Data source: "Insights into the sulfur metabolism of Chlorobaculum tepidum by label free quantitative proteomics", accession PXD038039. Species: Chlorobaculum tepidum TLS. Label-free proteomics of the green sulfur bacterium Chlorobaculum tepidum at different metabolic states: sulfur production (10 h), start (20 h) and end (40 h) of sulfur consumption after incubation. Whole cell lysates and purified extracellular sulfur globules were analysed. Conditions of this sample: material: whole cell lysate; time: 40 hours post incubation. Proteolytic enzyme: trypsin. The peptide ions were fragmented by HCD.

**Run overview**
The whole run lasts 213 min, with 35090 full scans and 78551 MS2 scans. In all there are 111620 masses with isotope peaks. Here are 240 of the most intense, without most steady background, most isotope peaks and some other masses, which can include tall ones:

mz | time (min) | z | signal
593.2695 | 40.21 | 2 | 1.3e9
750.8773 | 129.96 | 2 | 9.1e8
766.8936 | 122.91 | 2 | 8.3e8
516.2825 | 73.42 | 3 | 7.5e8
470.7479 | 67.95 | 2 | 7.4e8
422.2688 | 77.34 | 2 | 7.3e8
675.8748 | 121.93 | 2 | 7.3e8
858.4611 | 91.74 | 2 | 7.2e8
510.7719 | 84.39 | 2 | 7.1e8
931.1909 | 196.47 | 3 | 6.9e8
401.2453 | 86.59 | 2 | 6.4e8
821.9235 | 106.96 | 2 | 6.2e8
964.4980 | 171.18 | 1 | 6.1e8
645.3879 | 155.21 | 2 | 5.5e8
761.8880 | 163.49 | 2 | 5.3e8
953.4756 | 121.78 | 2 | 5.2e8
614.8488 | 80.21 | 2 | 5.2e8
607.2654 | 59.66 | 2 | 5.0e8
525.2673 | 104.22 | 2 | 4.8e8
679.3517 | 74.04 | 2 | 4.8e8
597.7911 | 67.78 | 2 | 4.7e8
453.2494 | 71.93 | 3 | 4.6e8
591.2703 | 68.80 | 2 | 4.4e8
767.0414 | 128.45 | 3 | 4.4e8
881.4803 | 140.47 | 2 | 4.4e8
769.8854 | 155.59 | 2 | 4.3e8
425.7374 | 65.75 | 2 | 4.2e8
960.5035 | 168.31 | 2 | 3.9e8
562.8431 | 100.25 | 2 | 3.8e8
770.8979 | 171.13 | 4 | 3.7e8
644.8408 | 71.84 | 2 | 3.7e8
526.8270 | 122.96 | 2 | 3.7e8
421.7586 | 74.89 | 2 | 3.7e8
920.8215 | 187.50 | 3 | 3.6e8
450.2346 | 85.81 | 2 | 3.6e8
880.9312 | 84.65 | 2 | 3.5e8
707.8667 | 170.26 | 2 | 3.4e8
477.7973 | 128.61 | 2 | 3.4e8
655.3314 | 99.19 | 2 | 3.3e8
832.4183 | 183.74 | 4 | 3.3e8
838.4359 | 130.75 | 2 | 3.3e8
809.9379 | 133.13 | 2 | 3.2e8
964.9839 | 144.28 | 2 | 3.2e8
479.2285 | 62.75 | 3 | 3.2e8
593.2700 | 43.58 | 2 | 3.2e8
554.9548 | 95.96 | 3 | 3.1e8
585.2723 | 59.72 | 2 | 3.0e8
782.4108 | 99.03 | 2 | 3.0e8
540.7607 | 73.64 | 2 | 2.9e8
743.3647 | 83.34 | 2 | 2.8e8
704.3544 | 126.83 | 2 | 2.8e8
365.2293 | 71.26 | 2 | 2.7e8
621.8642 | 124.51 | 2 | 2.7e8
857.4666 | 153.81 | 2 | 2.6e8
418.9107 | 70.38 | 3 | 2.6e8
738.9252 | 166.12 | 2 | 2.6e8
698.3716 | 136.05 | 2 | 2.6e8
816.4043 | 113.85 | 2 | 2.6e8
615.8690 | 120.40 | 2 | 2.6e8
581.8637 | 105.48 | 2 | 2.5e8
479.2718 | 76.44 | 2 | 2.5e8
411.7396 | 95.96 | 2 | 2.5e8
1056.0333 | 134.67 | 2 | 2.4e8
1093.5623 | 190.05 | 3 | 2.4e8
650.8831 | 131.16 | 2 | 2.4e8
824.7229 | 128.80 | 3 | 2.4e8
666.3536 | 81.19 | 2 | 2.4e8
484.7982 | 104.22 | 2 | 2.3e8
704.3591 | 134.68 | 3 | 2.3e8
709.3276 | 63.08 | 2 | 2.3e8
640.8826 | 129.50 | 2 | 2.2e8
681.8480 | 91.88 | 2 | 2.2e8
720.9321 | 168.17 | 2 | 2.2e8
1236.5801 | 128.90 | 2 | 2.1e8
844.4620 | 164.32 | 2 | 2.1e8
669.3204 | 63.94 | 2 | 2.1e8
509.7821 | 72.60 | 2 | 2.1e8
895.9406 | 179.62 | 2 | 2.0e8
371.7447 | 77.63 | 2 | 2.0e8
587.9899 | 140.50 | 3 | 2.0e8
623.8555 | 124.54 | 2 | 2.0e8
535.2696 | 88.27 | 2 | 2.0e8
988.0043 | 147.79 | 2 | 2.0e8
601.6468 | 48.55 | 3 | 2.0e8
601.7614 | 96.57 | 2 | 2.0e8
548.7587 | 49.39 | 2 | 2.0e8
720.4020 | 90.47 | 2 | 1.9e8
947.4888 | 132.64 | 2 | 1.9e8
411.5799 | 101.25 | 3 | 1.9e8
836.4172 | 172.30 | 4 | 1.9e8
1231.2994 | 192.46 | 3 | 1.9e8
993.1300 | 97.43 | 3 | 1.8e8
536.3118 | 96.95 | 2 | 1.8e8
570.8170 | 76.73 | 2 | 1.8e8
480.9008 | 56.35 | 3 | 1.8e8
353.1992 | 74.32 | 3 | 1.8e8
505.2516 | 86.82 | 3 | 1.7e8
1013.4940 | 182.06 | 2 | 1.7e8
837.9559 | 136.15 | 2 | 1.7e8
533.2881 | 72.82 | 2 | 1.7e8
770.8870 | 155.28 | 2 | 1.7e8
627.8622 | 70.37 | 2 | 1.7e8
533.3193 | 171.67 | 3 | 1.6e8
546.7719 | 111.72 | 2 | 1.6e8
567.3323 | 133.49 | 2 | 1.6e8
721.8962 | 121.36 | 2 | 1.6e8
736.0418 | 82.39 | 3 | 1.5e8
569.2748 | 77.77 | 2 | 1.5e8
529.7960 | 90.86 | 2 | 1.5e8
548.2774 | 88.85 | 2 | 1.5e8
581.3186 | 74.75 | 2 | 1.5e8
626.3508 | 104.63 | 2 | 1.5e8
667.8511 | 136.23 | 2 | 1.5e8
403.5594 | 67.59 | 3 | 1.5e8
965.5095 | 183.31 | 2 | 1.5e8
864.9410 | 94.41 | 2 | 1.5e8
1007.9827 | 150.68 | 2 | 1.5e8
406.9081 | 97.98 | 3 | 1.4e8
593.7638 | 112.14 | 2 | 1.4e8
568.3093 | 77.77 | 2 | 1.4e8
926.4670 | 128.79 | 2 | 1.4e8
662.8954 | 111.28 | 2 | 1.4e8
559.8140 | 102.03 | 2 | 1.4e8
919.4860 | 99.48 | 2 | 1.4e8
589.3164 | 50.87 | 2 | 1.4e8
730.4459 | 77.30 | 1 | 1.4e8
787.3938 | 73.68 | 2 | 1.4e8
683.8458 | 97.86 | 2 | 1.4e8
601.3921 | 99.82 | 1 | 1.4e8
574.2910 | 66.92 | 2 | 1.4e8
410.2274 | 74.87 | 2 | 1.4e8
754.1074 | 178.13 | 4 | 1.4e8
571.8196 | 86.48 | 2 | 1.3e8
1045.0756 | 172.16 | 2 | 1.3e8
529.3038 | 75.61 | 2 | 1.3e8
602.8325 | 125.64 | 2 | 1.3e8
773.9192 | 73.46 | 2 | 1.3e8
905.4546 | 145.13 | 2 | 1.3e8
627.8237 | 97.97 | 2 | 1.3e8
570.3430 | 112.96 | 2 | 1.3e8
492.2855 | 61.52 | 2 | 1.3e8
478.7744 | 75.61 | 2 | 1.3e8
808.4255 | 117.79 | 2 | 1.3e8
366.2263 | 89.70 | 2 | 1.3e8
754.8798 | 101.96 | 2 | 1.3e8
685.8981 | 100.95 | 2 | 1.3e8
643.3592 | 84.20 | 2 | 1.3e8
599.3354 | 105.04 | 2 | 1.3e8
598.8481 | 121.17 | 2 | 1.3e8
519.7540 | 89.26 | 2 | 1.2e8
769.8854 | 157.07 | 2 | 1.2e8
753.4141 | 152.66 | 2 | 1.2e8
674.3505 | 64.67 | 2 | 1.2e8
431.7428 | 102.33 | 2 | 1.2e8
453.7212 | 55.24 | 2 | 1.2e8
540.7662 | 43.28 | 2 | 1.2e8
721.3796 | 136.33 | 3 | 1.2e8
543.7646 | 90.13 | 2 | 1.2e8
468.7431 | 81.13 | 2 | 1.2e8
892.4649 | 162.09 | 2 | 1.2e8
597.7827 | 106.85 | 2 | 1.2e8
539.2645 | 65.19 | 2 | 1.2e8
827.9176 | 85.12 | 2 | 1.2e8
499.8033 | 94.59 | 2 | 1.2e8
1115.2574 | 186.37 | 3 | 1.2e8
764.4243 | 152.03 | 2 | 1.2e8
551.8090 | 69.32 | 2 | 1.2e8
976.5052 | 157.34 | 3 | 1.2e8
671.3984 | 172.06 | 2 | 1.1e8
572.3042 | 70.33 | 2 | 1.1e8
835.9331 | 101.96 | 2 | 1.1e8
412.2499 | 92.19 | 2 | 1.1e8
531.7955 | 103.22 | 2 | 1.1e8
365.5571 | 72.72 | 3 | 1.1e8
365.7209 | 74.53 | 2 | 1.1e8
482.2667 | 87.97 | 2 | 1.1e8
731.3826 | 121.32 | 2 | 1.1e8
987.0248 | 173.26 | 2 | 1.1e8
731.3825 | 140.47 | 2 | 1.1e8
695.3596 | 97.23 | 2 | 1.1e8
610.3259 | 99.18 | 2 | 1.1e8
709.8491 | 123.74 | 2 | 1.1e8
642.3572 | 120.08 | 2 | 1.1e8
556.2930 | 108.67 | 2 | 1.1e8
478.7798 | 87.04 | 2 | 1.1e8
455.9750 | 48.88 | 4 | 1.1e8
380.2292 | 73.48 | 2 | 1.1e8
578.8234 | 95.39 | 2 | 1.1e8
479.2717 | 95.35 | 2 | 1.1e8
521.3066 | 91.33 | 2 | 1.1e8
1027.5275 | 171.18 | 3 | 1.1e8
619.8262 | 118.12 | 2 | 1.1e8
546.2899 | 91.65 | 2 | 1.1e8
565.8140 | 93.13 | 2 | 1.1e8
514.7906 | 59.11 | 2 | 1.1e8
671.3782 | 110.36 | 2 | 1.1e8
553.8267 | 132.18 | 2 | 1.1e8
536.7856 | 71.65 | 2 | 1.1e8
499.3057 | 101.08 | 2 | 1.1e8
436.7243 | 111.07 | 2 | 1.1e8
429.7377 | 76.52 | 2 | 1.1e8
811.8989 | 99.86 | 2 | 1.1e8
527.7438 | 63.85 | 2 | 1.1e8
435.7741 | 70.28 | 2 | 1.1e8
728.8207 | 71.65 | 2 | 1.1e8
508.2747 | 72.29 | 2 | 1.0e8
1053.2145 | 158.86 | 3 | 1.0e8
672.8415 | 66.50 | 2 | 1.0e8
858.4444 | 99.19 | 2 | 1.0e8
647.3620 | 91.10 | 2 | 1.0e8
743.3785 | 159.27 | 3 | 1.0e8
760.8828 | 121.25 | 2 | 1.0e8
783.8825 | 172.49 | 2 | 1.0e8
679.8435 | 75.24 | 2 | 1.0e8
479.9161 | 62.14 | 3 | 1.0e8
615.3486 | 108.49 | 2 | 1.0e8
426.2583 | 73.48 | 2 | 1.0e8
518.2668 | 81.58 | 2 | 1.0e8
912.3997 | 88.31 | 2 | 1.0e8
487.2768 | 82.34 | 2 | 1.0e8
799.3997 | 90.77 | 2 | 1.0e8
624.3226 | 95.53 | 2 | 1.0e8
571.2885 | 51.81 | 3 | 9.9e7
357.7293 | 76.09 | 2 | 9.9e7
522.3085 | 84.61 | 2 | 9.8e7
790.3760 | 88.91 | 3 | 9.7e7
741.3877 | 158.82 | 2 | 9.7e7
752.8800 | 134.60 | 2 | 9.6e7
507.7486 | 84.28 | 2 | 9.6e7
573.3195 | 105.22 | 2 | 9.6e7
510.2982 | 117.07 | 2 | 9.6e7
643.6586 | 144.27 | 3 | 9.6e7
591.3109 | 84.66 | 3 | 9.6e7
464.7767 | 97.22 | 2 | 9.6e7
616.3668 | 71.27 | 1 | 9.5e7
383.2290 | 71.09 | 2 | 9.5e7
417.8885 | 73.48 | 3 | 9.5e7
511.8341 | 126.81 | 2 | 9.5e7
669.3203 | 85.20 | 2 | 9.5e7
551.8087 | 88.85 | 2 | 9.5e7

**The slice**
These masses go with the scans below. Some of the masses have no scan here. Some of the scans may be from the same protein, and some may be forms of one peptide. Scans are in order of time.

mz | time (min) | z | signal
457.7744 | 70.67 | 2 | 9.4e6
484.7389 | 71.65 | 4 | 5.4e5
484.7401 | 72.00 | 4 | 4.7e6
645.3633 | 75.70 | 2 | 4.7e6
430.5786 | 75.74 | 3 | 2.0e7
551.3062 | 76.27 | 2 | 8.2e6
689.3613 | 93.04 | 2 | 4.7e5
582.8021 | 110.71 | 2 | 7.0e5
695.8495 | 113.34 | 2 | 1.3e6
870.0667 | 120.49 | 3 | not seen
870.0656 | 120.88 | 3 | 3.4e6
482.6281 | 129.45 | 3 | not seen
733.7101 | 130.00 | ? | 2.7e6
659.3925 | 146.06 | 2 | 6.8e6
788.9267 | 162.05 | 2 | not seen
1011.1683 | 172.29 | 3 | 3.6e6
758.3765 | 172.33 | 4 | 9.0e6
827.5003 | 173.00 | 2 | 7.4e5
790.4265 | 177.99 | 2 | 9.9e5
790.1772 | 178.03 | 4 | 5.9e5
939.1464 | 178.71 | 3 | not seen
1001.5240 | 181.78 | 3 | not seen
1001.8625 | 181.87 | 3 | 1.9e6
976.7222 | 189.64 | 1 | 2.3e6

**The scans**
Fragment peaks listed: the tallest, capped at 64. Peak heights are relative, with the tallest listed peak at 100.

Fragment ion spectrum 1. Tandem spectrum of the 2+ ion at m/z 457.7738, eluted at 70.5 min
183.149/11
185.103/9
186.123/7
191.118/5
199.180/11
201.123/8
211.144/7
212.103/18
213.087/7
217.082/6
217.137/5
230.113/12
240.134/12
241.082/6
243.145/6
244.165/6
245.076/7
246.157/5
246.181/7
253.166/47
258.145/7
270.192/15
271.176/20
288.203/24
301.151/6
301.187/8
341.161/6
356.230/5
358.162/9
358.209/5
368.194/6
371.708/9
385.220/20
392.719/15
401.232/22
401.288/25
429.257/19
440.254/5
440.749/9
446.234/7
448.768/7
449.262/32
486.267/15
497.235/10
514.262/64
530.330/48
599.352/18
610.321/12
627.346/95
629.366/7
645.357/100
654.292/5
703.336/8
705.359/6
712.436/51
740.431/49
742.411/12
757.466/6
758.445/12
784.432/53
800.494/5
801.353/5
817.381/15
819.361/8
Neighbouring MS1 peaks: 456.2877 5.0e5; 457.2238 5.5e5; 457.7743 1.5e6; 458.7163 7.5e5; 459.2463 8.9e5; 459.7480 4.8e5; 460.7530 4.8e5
Sequences that fit: {"IRDELLR": "99%"}
Explained peaks:
y2: 288.203
y3: 401.288
y4: 530.330
y5: 645.357
y6 2+: 401.232
b2: 270.192
b3: 385.220
b4: 514.262
b5: 627.346
b6: 740.431
y2-NH3: 271.176
y6-NH3: 784.432
y6-NH3 2+: 392.719
b2-NH3: 253.166
b3-NH3: 368.194
b4-NH3: 497.235
b5-NH3: 610.321
a4: 486.267
a5: 599.352
a6: 712.436
precursor-H2O 2+: 448.768
precursor-NH3 2+: 449.262
int(DE-CO): 217.082
int(DE): 245.076
int(DEL): 358.162

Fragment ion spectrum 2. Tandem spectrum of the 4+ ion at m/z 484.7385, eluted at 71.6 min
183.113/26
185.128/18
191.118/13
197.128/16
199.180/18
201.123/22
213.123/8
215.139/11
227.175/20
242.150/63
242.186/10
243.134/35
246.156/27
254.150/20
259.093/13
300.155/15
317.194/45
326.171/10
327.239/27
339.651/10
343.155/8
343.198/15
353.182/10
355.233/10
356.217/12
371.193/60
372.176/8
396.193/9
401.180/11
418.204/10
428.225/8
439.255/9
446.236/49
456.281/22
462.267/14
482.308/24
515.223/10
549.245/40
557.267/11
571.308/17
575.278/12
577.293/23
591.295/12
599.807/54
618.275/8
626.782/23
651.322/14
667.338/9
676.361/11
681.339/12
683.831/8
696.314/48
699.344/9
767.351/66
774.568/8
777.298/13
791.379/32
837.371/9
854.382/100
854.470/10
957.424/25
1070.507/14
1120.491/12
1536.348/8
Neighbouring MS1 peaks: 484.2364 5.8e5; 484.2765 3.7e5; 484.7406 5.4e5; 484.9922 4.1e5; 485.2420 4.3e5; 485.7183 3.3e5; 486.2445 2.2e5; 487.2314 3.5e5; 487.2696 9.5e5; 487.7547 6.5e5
Sequences that fit: {"KLEEAINREDYEEAAR": "99%"}
Explained peaks:
y2: 246.156
y3: 317.194
y4: 446.236
y5: 575.278
y10 2+: 626.782
b2: 242.186
b5: 571.308
b10 2+: 599.807
b11 2+: 681.339
y4-H2O: 428.225
y5-H2O: 557.267
b10-NH3 2+: 591.295
int(LEE): 372.176
int(RED): 401.180
int(NRED): 515.223
Probably mixed in: ISAFMQDR, charge 2, m/z 484.24; its peaks: b2 201.123, y3 418.204, y4 549.245, y5 696.314, y6 767.351, y7 854.382

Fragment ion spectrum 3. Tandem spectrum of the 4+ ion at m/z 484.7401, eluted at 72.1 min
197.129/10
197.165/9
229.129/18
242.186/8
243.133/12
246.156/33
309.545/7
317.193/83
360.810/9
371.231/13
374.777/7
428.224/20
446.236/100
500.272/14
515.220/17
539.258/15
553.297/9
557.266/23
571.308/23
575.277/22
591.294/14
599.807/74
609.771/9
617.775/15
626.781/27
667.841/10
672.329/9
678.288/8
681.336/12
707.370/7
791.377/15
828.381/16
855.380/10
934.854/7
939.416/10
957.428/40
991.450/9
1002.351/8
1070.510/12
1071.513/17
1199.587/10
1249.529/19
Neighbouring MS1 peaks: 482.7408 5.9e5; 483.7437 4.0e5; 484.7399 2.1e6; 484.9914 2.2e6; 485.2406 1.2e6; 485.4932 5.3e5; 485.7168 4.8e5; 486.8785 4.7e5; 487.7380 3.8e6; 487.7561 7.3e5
The same precursor as scan 2. Recurring here: that scan's b5, b10 2+, b11 2+, y2, y3, y4, y5 and y10 2+.
Sequences that fit: {"KLEEAINREDYEEAAR": "99%"}
Explained peaks:
y2: 246.156
y3: 317.193
y4: 446.236
y5: 575.277
y10 2+: 626.781
b2: 242.186
b3: 371.231
b4: 500.272
b5: 571.308
b10 2+: 599.807
b11 2+: 681.336
y2-NH3: 229.129
y4-H2O: 428.224
y5-H2O: 557.266
y10-H2O 2+: 617.775
b5-H2O: 553.297
b10-NH3 2+: 591.294
b11-H2O 2+: 672.329
int(LE): 243.133
int(NRED): 515.220

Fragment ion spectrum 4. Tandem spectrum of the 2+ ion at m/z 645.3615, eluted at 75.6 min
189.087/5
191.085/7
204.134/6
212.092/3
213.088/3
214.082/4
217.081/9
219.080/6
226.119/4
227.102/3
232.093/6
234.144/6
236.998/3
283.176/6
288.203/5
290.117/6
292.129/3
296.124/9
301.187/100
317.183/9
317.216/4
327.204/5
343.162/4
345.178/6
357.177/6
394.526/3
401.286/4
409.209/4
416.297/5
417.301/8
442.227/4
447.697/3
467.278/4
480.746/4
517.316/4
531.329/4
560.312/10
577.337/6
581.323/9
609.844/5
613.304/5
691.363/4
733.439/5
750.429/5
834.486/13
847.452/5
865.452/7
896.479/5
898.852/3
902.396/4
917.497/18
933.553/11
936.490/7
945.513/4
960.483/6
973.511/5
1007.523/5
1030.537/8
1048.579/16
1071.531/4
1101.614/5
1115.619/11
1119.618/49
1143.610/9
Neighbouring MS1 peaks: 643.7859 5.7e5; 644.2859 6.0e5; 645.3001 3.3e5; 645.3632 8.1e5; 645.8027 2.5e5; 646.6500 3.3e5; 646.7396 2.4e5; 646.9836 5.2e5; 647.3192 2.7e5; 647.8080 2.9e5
Sequences that fit: {"AVADVTRPYGIK": "99%"}
Explained peaks:
y3: 317.216
y5: 577.337
y6: 733.439
y7: 834.486
y8: 933.553
y8 2+: 467.278
y9: 1048.579
y10: 1119.618
y10 2+: 560.312
y11 2+: 609.844
b4: 357.177
b9: 973.511
b10: 1030.537
b11: 1143.610
y10-H2O: 1101.614
a9: 945.513
a11: 1115.619

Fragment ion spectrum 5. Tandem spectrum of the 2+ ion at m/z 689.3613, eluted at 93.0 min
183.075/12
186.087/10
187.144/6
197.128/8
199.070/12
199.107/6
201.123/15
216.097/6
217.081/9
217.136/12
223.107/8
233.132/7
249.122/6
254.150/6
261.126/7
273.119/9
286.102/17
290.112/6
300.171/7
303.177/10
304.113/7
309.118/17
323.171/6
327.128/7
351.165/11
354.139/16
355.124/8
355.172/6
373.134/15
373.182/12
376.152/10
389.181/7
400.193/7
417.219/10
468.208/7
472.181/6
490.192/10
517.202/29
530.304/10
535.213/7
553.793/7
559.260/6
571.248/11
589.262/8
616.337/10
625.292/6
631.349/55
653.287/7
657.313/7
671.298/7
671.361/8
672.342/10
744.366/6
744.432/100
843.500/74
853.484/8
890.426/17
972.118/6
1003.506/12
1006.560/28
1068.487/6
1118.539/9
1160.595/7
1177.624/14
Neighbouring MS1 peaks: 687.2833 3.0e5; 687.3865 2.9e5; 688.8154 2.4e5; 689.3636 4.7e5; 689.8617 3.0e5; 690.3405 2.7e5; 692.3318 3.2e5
Sequences that fit: {"EAGNYVITINGAR": "99%"}
Explained peaks:
y3: 303.177
y4: 417.219
y5: 530.304
y6: 631.349
y7: 744.432
y8: 843.500
y9: 1006.560
y11: 1177.624
b5: 535.213
y4-NH3: 400.193
y11-NH3: 1160.595
b2-H2O: 183.075
b4-H2O: 354.139
b4-NH3: 355.124
b5-H2O: 517.202

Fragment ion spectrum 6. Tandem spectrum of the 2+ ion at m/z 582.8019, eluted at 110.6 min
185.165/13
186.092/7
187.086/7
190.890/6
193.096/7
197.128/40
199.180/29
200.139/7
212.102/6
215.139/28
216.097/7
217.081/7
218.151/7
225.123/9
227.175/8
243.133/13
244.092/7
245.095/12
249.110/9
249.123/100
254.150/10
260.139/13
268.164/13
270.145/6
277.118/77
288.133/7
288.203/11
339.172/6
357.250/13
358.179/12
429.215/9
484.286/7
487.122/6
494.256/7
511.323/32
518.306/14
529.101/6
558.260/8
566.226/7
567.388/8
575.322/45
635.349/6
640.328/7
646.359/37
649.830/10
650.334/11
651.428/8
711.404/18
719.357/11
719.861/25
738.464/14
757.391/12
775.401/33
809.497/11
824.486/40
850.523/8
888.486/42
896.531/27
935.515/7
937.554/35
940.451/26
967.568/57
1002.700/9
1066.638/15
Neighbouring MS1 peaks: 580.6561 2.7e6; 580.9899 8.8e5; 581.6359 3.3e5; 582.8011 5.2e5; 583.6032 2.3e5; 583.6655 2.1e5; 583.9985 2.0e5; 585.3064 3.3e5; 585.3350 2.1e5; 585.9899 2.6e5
Sequences that fit: {"FEIEAPM(+15.99)IAK": "99%"}
Explained peaks:
y2: 218.151
y5: 575.322
y6: 646.359
y7: 775.401
y8: 888.486
b2: 277.118
y2-H2O: 200.139
y5-CH4SO: 511.323
y7-CH4SO: 711.404
y7-H2O: 757.391
y8-CH4SO: 824.486
a2: 249.123
int(PM(+15.99)I): 358.179
int(APM(+15.99)I): 429.215

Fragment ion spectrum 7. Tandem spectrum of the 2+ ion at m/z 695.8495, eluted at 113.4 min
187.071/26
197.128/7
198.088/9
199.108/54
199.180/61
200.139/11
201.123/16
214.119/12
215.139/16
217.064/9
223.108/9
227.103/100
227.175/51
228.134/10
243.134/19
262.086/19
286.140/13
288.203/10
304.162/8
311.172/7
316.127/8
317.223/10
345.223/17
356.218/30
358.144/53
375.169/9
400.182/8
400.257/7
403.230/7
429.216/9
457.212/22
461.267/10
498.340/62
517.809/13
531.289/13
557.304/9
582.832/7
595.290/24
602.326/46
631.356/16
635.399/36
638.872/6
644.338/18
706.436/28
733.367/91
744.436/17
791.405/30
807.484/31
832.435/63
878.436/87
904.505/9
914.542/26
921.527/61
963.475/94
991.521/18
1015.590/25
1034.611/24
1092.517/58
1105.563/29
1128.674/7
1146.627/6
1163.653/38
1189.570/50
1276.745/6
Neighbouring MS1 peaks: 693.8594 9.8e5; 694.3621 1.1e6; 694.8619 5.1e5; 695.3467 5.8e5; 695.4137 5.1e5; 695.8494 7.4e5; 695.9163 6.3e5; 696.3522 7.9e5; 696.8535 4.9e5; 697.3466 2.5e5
Sequences that fit: {"DAVNISFSPDAVR": "90%"}
Explained peaks:
y3: 345.223
y5: 557.304
y6: 644.338
y7: 791.405
y8: 878.436
y9: 991.521
y10: 1105.563
b2: 187.071
b3: 286.140
b4: 400.182
Probably mixed in: VTPEMVMAQVER, charge 2, m/z 695.35; its peaks: b2 201.123, y2 304.162, y3 403.230, y4 531.289, y5 602.326, y6 733.367, y7 832.435, y8 963.475, y9 1092.517, y10 1189.570

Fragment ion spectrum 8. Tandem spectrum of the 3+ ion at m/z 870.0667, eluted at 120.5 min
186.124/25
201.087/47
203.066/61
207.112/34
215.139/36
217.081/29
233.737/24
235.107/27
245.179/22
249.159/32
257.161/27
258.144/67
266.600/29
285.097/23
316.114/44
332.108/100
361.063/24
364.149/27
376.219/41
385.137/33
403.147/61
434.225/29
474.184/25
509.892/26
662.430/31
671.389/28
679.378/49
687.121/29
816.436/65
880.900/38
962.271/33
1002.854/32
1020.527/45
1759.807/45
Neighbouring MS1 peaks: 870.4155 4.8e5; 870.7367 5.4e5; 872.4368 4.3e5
Sequences that fit: {"AVSDEAYITTDDGSYGFHGFVTQK": "90%"}
Explained peaks:
y3: 376.219
y6: 679.378
y7: 816.436
y9: 1020.527
y16: 1759.807
b3: 258.144
y2-H2O: 257.161
int(DEA): 316.114
int(SDE): 332.108
int(EAY): 364.149
int(SDEA): 403.147

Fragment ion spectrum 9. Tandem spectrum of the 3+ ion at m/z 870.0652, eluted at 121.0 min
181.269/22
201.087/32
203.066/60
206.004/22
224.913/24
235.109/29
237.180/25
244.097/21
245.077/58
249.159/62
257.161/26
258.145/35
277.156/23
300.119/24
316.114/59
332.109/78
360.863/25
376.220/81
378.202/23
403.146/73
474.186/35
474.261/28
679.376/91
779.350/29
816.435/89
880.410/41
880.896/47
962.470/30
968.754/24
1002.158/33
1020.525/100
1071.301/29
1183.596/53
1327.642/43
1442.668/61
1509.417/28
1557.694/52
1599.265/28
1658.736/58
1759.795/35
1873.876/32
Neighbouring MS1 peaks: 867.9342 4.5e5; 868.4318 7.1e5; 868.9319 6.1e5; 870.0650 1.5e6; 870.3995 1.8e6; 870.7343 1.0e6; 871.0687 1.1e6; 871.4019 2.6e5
Same precursor as scan 8. Shared peaks include scan 8's b3, y3, y6, y7, y9 and y16.
Sequences that fit: {"AVSDEAYITTDDGSYGFHGFVTQK": "90%"}
Explained peaks:
y3: 376.220
y6: 679.376
y7: 816.435
y9: 1020.525
y10: 1183.596
y12: 1327.642
y13: 1442.668
y14: 1557.694
y14 2+: 779.350
y15: 1658.736
y16: 1759.795
b3: 258.145
y2-H2O: 257.161
int(EA): 201.087
int(SD): 203.066
int(AY): 235.109
int(DE): 245.077
int(YI-CO): 249.159
int(YI): 277.156
int(DEA): 316.114
int(SDE): 332.109
int(YIT): 378.202
int(SDEA): 403.146

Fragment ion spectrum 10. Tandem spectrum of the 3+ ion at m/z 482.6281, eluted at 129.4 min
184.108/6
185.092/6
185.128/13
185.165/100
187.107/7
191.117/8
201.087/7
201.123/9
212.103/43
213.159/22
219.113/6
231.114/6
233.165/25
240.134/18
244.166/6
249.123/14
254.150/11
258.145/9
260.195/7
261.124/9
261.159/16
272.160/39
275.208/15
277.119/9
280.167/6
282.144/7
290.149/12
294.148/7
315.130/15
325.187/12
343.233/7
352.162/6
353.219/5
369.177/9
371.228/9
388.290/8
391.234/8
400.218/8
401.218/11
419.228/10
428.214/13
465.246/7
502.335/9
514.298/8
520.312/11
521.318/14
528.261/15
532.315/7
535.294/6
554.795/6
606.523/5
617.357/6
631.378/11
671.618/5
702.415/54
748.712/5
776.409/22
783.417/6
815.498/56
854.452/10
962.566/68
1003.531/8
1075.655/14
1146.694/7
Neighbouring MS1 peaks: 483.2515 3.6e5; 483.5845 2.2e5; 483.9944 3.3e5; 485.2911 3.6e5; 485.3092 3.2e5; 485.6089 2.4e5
Sequences that fit: {"IVSAIFLAENIKK": "99%"}
Explained peaks:
y2: 275.208
y3: 388.290
y4: 502.335
y6: 702.415
y8: 962.566
y9: 1075.655
y10: 1146.694
y11 2+: 617.357
b2: 213.159
b4: 371.228
b6: 631.378
b8: 815.498
b4-H2O: 353.219
a2: 185.165
a4: 343.233
int(AI): 185.128
int(VS): 187.107
int(AE): 201.087
int(IF-CO): 233.165
int(VSA-H2O): 240.134
int(SAI-H2O): 254.150
int(VSA): 258.145
int(IF): 261.159
int(SAI): 272.160
int(AEN): 315.130
int(SAIF): 419.228
int(LAEN): 428.214

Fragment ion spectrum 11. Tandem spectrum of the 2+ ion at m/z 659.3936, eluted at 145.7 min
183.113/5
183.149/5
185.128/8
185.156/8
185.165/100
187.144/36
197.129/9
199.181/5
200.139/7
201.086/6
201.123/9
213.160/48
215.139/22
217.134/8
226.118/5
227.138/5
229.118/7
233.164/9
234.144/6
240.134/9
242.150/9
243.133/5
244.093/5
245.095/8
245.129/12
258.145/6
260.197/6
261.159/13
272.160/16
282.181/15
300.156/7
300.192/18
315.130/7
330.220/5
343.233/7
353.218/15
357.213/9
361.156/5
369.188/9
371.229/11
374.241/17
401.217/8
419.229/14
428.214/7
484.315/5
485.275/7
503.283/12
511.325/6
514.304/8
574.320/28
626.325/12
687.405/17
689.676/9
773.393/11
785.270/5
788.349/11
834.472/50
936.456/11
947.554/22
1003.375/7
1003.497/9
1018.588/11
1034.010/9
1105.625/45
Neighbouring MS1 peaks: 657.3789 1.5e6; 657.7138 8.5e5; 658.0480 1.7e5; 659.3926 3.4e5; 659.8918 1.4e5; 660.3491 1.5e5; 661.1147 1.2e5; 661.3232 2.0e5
Relative to scan 10, the neutral mass is about 128.09 Da lighter. The peaks in common include that scan's b2 and b4. Moved by the same mass: that scan's y3 to 260.197 (y2 here), y4 to 374.241 (y3 here), y6 to 574.320 (y5 here), y8 to 834.472 (y7 here), y9 to 947.554 (y8 here).
Sequences that fit: {"IVSAIFLAENIK": "99%"}
Explained peaks:
y2: 260.197
y3: 374.241
y4: 503.283
y5: 574.320
y6: 687.405
y7: 834.472
y8: 947.554
y9: 1018.588
y10: 1105.625
b2: 213.160
b3: 300.192
b4: 371.229
b5: 484.315
y3-NH3: 357.213
y4-H2O: 485.275
b3-H2O: 282.181
b4-H2O: 353.218
a2: 185.165
a4: 343.233
int(AI): 185.128
int(AE): 201.086
int(IF-CO): 233.164
int(VSA-H2O): 240.134
int(EN): 244.093
int(VSA): 258.145
int(IF): 261.159
int(SAI): 272.160
int(AEN): 315.130
int(SAIF): 419.229
int(LAEN): 428.214

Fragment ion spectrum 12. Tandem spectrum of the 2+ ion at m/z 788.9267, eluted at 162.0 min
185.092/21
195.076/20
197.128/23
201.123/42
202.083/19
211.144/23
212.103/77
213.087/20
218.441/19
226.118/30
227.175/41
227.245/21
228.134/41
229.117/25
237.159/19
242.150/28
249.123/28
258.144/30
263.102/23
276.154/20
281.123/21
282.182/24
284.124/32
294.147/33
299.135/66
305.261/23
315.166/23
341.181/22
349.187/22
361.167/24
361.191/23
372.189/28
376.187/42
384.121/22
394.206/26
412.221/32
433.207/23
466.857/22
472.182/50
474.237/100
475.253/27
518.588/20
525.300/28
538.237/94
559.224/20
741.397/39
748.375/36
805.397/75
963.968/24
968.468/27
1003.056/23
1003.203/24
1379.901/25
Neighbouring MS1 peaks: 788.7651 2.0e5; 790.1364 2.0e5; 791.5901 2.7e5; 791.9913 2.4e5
Sequences that fit: {"IDFVLAIGPIPM(+15.99)M(+15.99)K": "99%"}
Explained peaks:
y2: 294.147
y4: 538.237
y6: 748.375
y7: 805.397
b2: 229.117
b3: 376.187
b4: 475.253
y4-CH4SO: 474.237
y7-CH4SO: 741.397
a2: 201.123
int(AIG): 242.150

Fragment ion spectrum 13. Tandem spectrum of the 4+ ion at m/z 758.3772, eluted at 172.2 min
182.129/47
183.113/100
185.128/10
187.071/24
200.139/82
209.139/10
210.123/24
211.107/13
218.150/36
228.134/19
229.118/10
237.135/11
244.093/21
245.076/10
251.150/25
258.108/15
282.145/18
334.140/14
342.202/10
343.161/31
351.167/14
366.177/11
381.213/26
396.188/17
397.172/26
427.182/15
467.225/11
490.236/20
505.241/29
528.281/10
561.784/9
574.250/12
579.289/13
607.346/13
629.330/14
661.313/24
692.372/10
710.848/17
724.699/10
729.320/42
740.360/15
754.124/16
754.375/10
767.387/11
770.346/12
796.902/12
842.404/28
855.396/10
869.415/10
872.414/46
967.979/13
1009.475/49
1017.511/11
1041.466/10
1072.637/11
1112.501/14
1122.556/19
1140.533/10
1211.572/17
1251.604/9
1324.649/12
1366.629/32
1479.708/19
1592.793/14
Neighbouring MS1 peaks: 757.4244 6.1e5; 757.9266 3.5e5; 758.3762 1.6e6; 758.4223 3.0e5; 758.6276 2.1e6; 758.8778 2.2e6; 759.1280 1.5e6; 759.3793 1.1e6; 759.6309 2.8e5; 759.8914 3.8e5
Sequences that fit: {"QVADAFDLHVNEVLIDELHNETFYAK": "99%"}
Explained peaks:
y2: 218.150
y3: 381.213
y4: 528.281
y5: 629.330
y7: 872.414
y8: 1009.475
y8 2+: 505.241
y9: 1122.556
y9 2+: 561.784
y10: 1251.604
y11: 1366.629
y12: 1479.708
y12 2+: 740.360
y13: 1592.793
y13 2+: 796.902
y16 2+: 967.979
y17 2+: 1017.511
b2: 228.134
y7-NH3: 855.396
b2-H2O: 210.123
b2-NH3: 211.107
b3-NH3: 282.145
b4-H2O: 396.188
b4-NH3: 397.172
b5-H2O: 467.225
b7-H2O: 729.320
b8-H2O: 842.404
b9-H2O 2+: 490.236
b12-H2O 2+: 661.313
b13-H2O 2+: 710.848
b14-H2O 2+: 767.387
a2: 200.139
precursor-NH3 4+: 754.124
int(AD): 187.071
int(HV-CO): 209.139
int(DL): 229.118
int(HV): 237.135
int(NE): 244.093
int(DE): 245.076
int(LH): 251.150
int(ADA): 258.108
int(DAF): 334.140
int(EVL): 342.202
int(VNE): 343.161
int(DLH): 366.177
precursor-NH3 4+ iso1: 754.375

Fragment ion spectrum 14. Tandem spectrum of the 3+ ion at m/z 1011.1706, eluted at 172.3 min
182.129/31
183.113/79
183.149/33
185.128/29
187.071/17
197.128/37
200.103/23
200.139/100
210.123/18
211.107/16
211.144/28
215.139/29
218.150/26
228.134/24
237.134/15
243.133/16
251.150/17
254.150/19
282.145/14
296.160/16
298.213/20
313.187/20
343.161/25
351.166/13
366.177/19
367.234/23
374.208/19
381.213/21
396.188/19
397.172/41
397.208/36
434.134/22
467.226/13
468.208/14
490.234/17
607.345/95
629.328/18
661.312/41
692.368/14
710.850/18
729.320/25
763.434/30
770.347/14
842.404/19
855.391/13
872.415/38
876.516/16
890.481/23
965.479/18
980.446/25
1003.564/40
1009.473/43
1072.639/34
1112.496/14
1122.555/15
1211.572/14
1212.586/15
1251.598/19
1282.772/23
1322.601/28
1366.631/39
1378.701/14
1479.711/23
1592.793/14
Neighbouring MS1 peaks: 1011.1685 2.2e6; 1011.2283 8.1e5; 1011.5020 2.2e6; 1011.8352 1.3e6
Sequences that fit: {"QVADAFDLHVNEVLIDELHNETFYAK as its M+1 isotope": "80%", "QVADAFDLHVN(+0.98)EVLIDELHNETFYAK": "10%"}
The extra dalton could be deamidation or an isotope peak.
Explained peaks (top candidate):
y2: 218.150
y3: 381.213
y5: 629.328
y7: 872.415
y8: 1009.473
y9: 1122.555
y10: 1251.598
y11: 1366.631
y12: 1479.711
y13: 1592.793
b2: 228.134
y7-NH3: 855.391
b2-H2O: 210.123
b2-NH3: 211.107
b3-NH3: 282.145
b4-H2O: 396.188
b4-NH3: 397.172
b5-H2O: 467.226
b5-NH3: 468.208
b7-H2O: 729.320
b8-H2O: 842.404
b9-NH3: 980.446
b9-H2O 2+: 490.234
b12-NH3: 1322.601
b12-H2O 2+: 661.312
b13-H2O 2+: 710.850
a2: 200.139
int(AD): 187.071
int(EL-CO): 215.139
int(HV): 237.134
int(EL): 243.133
int(LH): 251.150
int(VNE): 343.161
int(DLH): 366.177

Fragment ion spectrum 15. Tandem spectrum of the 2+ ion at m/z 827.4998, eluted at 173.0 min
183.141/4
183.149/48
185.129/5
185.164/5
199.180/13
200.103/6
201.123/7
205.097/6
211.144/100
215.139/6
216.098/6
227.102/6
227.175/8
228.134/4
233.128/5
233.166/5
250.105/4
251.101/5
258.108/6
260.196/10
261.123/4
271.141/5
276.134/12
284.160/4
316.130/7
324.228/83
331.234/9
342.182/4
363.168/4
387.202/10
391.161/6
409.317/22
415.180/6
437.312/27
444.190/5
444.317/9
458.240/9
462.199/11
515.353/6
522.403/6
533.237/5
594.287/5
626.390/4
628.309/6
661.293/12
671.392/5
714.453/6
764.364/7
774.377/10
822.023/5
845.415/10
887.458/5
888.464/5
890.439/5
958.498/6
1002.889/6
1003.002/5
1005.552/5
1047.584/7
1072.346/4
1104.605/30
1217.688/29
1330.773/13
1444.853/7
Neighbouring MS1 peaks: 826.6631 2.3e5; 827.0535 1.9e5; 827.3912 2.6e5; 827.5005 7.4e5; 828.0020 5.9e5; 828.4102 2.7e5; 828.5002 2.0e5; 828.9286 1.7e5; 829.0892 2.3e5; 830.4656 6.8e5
Sequences that fit: {"LPIIIGGFEAQAIALK": "99%"}
Explained peaks:
y2: 260.196
y3: 331.234
y4: 444.317
y5: 515.353
y7: 714.453
y10: 1047.584
y11: 1104.605
y12: 1217.688
y13: 1330.773
b2: 211.144
b3: 324.228
b4: 437.312
y6-NH3: 626.390
a2: 183.149
a4: 409.317
int(AI): 185.129
int(II-CO): 199.180
int(AQ): 200.103
int(GF): 205.097
int(II): 227.175
int(IGG): 228.134
int(AQA): 271.141
int(GGFE): 391.161

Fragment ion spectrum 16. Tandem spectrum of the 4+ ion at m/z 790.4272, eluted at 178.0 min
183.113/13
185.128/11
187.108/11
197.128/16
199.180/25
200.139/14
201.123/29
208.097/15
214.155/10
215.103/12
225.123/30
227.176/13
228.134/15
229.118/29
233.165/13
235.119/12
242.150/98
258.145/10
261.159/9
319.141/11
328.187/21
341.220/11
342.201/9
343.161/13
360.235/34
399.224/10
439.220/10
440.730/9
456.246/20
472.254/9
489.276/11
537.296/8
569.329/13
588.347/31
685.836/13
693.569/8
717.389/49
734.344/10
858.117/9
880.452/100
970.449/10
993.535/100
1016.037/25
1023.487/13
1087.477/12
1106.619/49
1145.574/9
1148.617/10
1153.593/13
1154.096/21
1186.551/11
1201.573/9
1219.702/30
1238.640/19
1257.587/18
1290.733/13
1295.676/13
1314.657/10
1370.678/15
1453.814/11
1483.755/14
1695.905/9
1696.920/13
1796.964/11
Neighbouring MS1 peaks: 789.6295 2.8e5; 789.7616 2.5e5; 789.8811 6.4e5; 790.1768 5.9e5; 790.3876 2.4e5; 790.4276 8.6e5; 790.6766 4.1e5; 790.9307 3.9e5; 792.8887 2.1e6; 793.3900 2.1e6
Sequences that fit: {"LQVDILGLSTSPHTNGAYALILYEVEGKR as its M+1 isotope": "99%"}
Explained peaks:
y3: 360.235
y4: 489.276
y5: 588.347
y6: 717.389
y7: 880.452
y7 2+: 440.730
y8: 993.535
y9: 1106.619
y10: 1219.702
y11: 1290.733
y12: 1453.814
y15: 1695.905
y16: 1796.964
y18 2+: 1016.037
y21 2+: 1153.593
y23 2+: 1238.640
b2: 242.150
b3: 341.220
b4: 456.246
b5: 569.329
y4-NH3: 472.254
b2-NH3: 225.123
b4-NH3: 439.220
a2: 214.155
int(LS-H2O): 183.113
int(AL): 185.128
int(VD-CO): 187.108
int(IL-CO): 199.180
int(QV-CO): 200.139
int(LS): 201.123
int(VD): 215.103
int(IL): 227.176
int(QV): 228.134
int(DI): 229.118
int(PH): 235.119
int(GLS): 258.145
int(VDI): 328.187
int(DIL): 342.201
int(QVD): 343.161
int(DILG): 399.224
y21 2+ iso1: 1154.096
y15 iso1: 1696.920

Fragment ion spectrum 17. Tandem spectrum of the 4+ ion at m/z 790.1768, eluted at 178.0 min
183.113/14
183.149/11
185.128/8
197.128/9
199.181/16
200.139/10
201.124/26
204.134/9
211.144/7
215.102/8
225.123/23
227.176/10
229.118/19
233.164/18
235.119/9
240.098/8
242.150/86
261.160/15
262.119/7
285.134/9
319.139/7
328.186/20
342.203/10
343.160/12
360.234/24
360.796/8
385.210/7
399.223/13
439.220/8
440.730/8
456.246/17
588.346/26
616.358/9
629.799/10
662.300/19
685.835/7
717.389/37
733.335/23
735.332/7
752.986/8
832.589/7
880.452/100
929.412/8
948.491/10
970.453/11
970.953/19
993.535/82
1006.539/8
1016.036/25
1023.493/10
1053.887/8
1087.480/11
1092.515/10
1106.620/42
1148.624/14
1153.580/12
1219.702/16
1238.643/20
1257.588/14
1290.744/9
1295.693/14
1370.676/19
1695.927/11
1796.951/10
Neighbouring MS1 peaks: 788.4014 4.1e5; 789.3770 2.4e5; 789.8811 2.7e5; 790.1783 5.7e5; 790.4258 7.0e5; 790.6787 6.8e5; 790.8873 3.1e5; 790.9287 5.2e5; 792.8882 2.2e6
Sequences that fit: {"LQVDILGLSTSPHTNGAYALILYEVEGKR": "99%"}
Explained peaks:
y3: 360.234
y5: 588.346
y6: 717.389
y7: 880.452
y7 2+: 440.730
y8: 993.535
y9: 1106.620
y10: 1219.702
y11: 1290.744
y16: 1796.951
y18 2+: 1016.036
y23 2+: 1238.643
b2: 242.150
b4: 456.246
b2-NH3: 225.123
b4-NH3: 439.220
int(LS-H2O): 183.113
int(AL): 185.128
int(IL-CO): 199.181
int(LS): 201.124
int(VD): 215.102
int(IL): 227.176
int(DI): 229.118
int(PH): 235.119
int(VDI): 328.186
int(DIL): 342.203
int(QVD): 343.160
int(DILG): 399.223

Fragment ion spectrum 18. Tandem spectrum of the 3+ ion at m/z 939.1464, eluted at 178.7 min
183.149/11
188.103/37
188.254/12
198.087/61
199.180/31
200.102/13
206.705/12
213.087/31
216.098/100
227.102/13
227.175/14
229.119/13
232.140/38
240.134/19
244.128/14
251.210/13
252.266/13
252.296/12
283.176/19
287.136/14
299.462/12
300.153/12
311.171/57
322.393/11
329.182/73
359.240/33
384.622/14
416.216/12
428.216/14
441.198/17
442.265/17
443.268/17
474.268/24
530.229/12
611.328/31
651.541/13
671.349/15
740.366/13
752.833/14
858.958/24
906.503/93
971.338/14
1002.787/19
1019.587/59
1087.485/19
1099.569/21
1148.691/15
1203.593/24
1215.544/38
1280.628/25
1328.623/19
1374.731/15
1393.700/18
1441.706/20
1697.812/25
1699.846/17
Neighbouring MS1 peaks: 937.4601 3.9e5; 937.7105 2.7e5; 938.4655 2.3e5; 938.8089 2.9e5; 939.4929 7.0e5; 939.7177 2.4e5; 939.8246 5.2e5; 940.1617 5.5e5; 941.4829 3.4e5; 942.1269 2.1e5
Sequences that fit: unassigned
Seems to contain ions of: NTIIIM(+15.99)TSNIGAQLIQSEMEHLEGR, charge 3, m/z 938.81; its peaks: b2 216.098, y2 232.140, b3 329.182, b4 442.265, y4 474.268, y5 611.328, y6 740.366, y9 1087.485, y10 1215.544, y11 1328.623, y12 1441.706

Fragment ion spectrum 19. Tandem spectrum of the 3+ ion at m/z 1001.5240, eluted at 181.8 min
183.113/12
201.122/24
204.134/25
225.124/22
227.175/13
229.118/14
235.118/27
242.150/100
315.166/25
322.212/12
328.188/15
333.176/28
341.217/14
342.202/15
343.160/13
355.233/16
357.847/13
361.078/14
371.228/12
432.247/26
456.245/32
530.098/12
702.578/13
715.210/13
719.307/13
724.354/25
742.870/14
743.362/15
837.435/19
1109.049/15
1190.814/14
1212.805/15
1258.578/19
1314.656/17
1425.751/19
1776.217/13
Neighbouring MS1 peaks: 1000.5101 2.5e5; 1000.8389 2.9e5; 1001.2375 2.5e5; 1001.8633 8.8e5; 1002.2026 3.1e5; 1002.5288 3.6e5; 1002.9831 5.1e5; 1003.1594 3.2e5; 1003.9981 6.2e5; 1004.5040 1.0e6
Sequences that fit: {"LQVDILGLSTSPHTN(+0.98)GAYALILYEVEGK": "90%"}
Explained peaks:
y2: 204.134
y3: 333.176
y4: 432.247
y6: 724.354
y7: 837.435
y13: 1425.751
b2: 242.150
b3: 341.217
b4: 456.245
y3-H2O: 315.166
b2-NH3: 225.124
int(LS-H2O): 183.113
int(LS): 201.122
int(IL): 227.175
int(DI): 229.118
int(PH): 235.118
int(VDI): 328.188
int(DIL): 342.202
int(QVD): 343.160
int(LGLS): 371.228

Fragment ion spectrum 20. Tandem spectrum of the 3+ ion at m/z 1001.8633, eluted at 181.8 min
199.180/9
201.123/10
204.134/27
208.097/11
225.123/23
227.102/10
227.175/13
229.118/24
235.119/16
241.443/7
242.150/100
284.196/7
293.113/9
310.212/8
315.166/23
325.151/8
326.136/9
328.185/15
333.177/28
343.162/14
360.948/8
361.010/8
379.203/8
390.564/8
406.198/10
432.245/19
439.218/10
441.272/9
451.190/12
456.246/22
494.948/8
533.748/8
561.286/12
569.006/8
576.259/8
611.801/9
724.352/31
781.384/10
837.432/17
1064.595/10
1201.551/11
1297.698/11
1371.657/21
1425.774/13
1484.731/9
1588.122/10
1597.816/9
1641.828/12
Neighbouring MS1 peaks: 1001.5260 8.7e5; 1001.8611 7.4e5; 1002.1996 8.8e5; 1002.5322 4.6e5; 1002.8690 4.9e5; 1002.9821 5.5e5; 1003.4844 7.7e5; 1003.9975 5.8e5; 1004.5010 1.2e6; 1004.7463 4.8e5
Sequences that fit: {"LQVDILGLSTSPHTN(+0.98)GAYALILYEVEGK as its M+1 isotope": "90%"}
Explained peaks:
y2: 204.134
y3: 333.177
y4: 432.245
y5: 561.286
y6: 724.352
y7: 837.432
y11: 1297.698
y13: 1425.774
y15: 1641.828
b2: 242.150
b4: 456.246
y3-H2O: 315.166
b2-NH3: 225.123
b4-NH3: 439.218
int(IL-CO): 199.180
int(LS): 201.123
int(IL): 227.175
int(DI): 229.118
int(PH): 235.119
int(ILG): 284.196
int(YE): 293.113
int(VDI): 328.185
int(QVD): 343.162
int(LYE): 406.198
int(VDIL): 441.272
int(PHTN(+0.98)): 451.190

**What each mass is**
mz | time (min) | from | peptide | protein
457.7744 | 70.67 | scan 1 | IRDELLR | BFN domain-containing protein (Q8KFQ7)
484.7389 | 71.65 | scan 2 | KLEEAINREDYEEAAR | BFN domain-containing protein (Q8KFQ7)
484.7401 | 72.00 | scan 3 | KLEEAINREDYEEAAR | BFN domain-containing protein (Q8KFQ7)
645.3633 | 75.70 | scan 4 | AVADVTRPYGIK | Hydrogenase, putative (Q8KF58)
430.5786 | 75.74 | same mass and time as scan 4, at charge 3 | AVADVTRPYGIK | Hydrogenase, putative (Q8KF58)
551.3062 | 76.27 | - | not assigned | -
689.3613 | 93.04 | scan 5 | EAGNYVITINGAR | Hydrogenase, putative (Q8KF58)
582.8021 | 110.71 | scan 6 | FEIEAPM(+15.99)IAK | Hydrogenase, putative (Q8KF58)
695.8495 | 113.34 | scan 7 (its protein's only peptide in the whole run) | DAVNISFSPDAVR | Uncharacterized protein (Q8KE98) (rests on one peptide)
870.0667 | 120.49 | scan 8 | AVSDEAYITTDDGSYGFHGFVTQK | Hydrogenase, putative (Q8KF58)
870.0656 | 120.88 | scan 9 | AVSDEAYITTDDGSYGFHGFVTQK | Hydrogenase, putative (Q8KF58)
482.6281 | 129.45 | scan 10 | IVSAIFLAENIKK | Hydrogenase, putative (Q8KF58)
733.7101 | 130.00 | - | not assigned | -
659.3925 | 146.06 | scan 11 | IVSAIFLAENIK | Hydrogenase, putative (Q8KF58)
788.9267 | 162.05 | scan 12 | IDFVLAIGPIPM(+15.99)M(+15.99)K | Hydrogenase, putative (Q8KF58)
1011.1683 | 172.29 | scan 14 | QVADAFDLHVNEVLIDELHNETFYAK as its M+1 isotope (uncertain) | BFN domain-containing protein (Q8KFQ7)
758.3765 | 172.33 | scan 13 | QVADAFDLHVNEVLIDELHNETFYAK | BFN domain-containing protein (Q8KFQ7)
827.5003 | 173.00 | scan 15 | LPIIIGGFEAQAIALK | BFN domain-containing protein (Q8KFQ7)
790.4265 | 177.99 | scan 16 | LQVDILGLSTSPHTNGAYALILYEVEGKR as its M+1 isotope | BFN domain-containing protein (Q8KFQ7)
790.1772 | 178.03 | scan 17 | LQVDILGLSTSPHTNGAYALILYEVEGKR | BFN domain-containing protein (Q8KFQ7)
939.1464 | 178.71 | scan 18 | not assigned | -
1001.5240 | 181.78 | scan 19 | LQVDILGLSTSPHTN(+0.98)GAYALILYEVEGK | BFN domain-containing protein (Q8KFQ7)
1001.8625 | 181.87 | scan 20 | LQVDILGLSTSPHTN(+0.98)GAYALILYEVEGK as its M+1 isotope | BFN domain-containing protein (Q8KFQ7)
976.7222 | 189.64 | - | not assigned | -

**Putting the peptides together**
- Scans 1, 2, 3, 13, 14, 15, 16, 17, 19 and 20: 6 peptides of BFN domain-containing protein (CT0265, Q8KFQ7). These scans cover residues 4-32, 34-49, 66-91 and 173-195 of its 204 residues.
- Scans 4, 5, 6, 8, 9, 10, 11 and 12: 7 peptides of Hydrogenase, putative (CT0474, Q8KF58). These scans cover residues 4-26, 122-134, 147-170 and 181-206 of its 281 residues.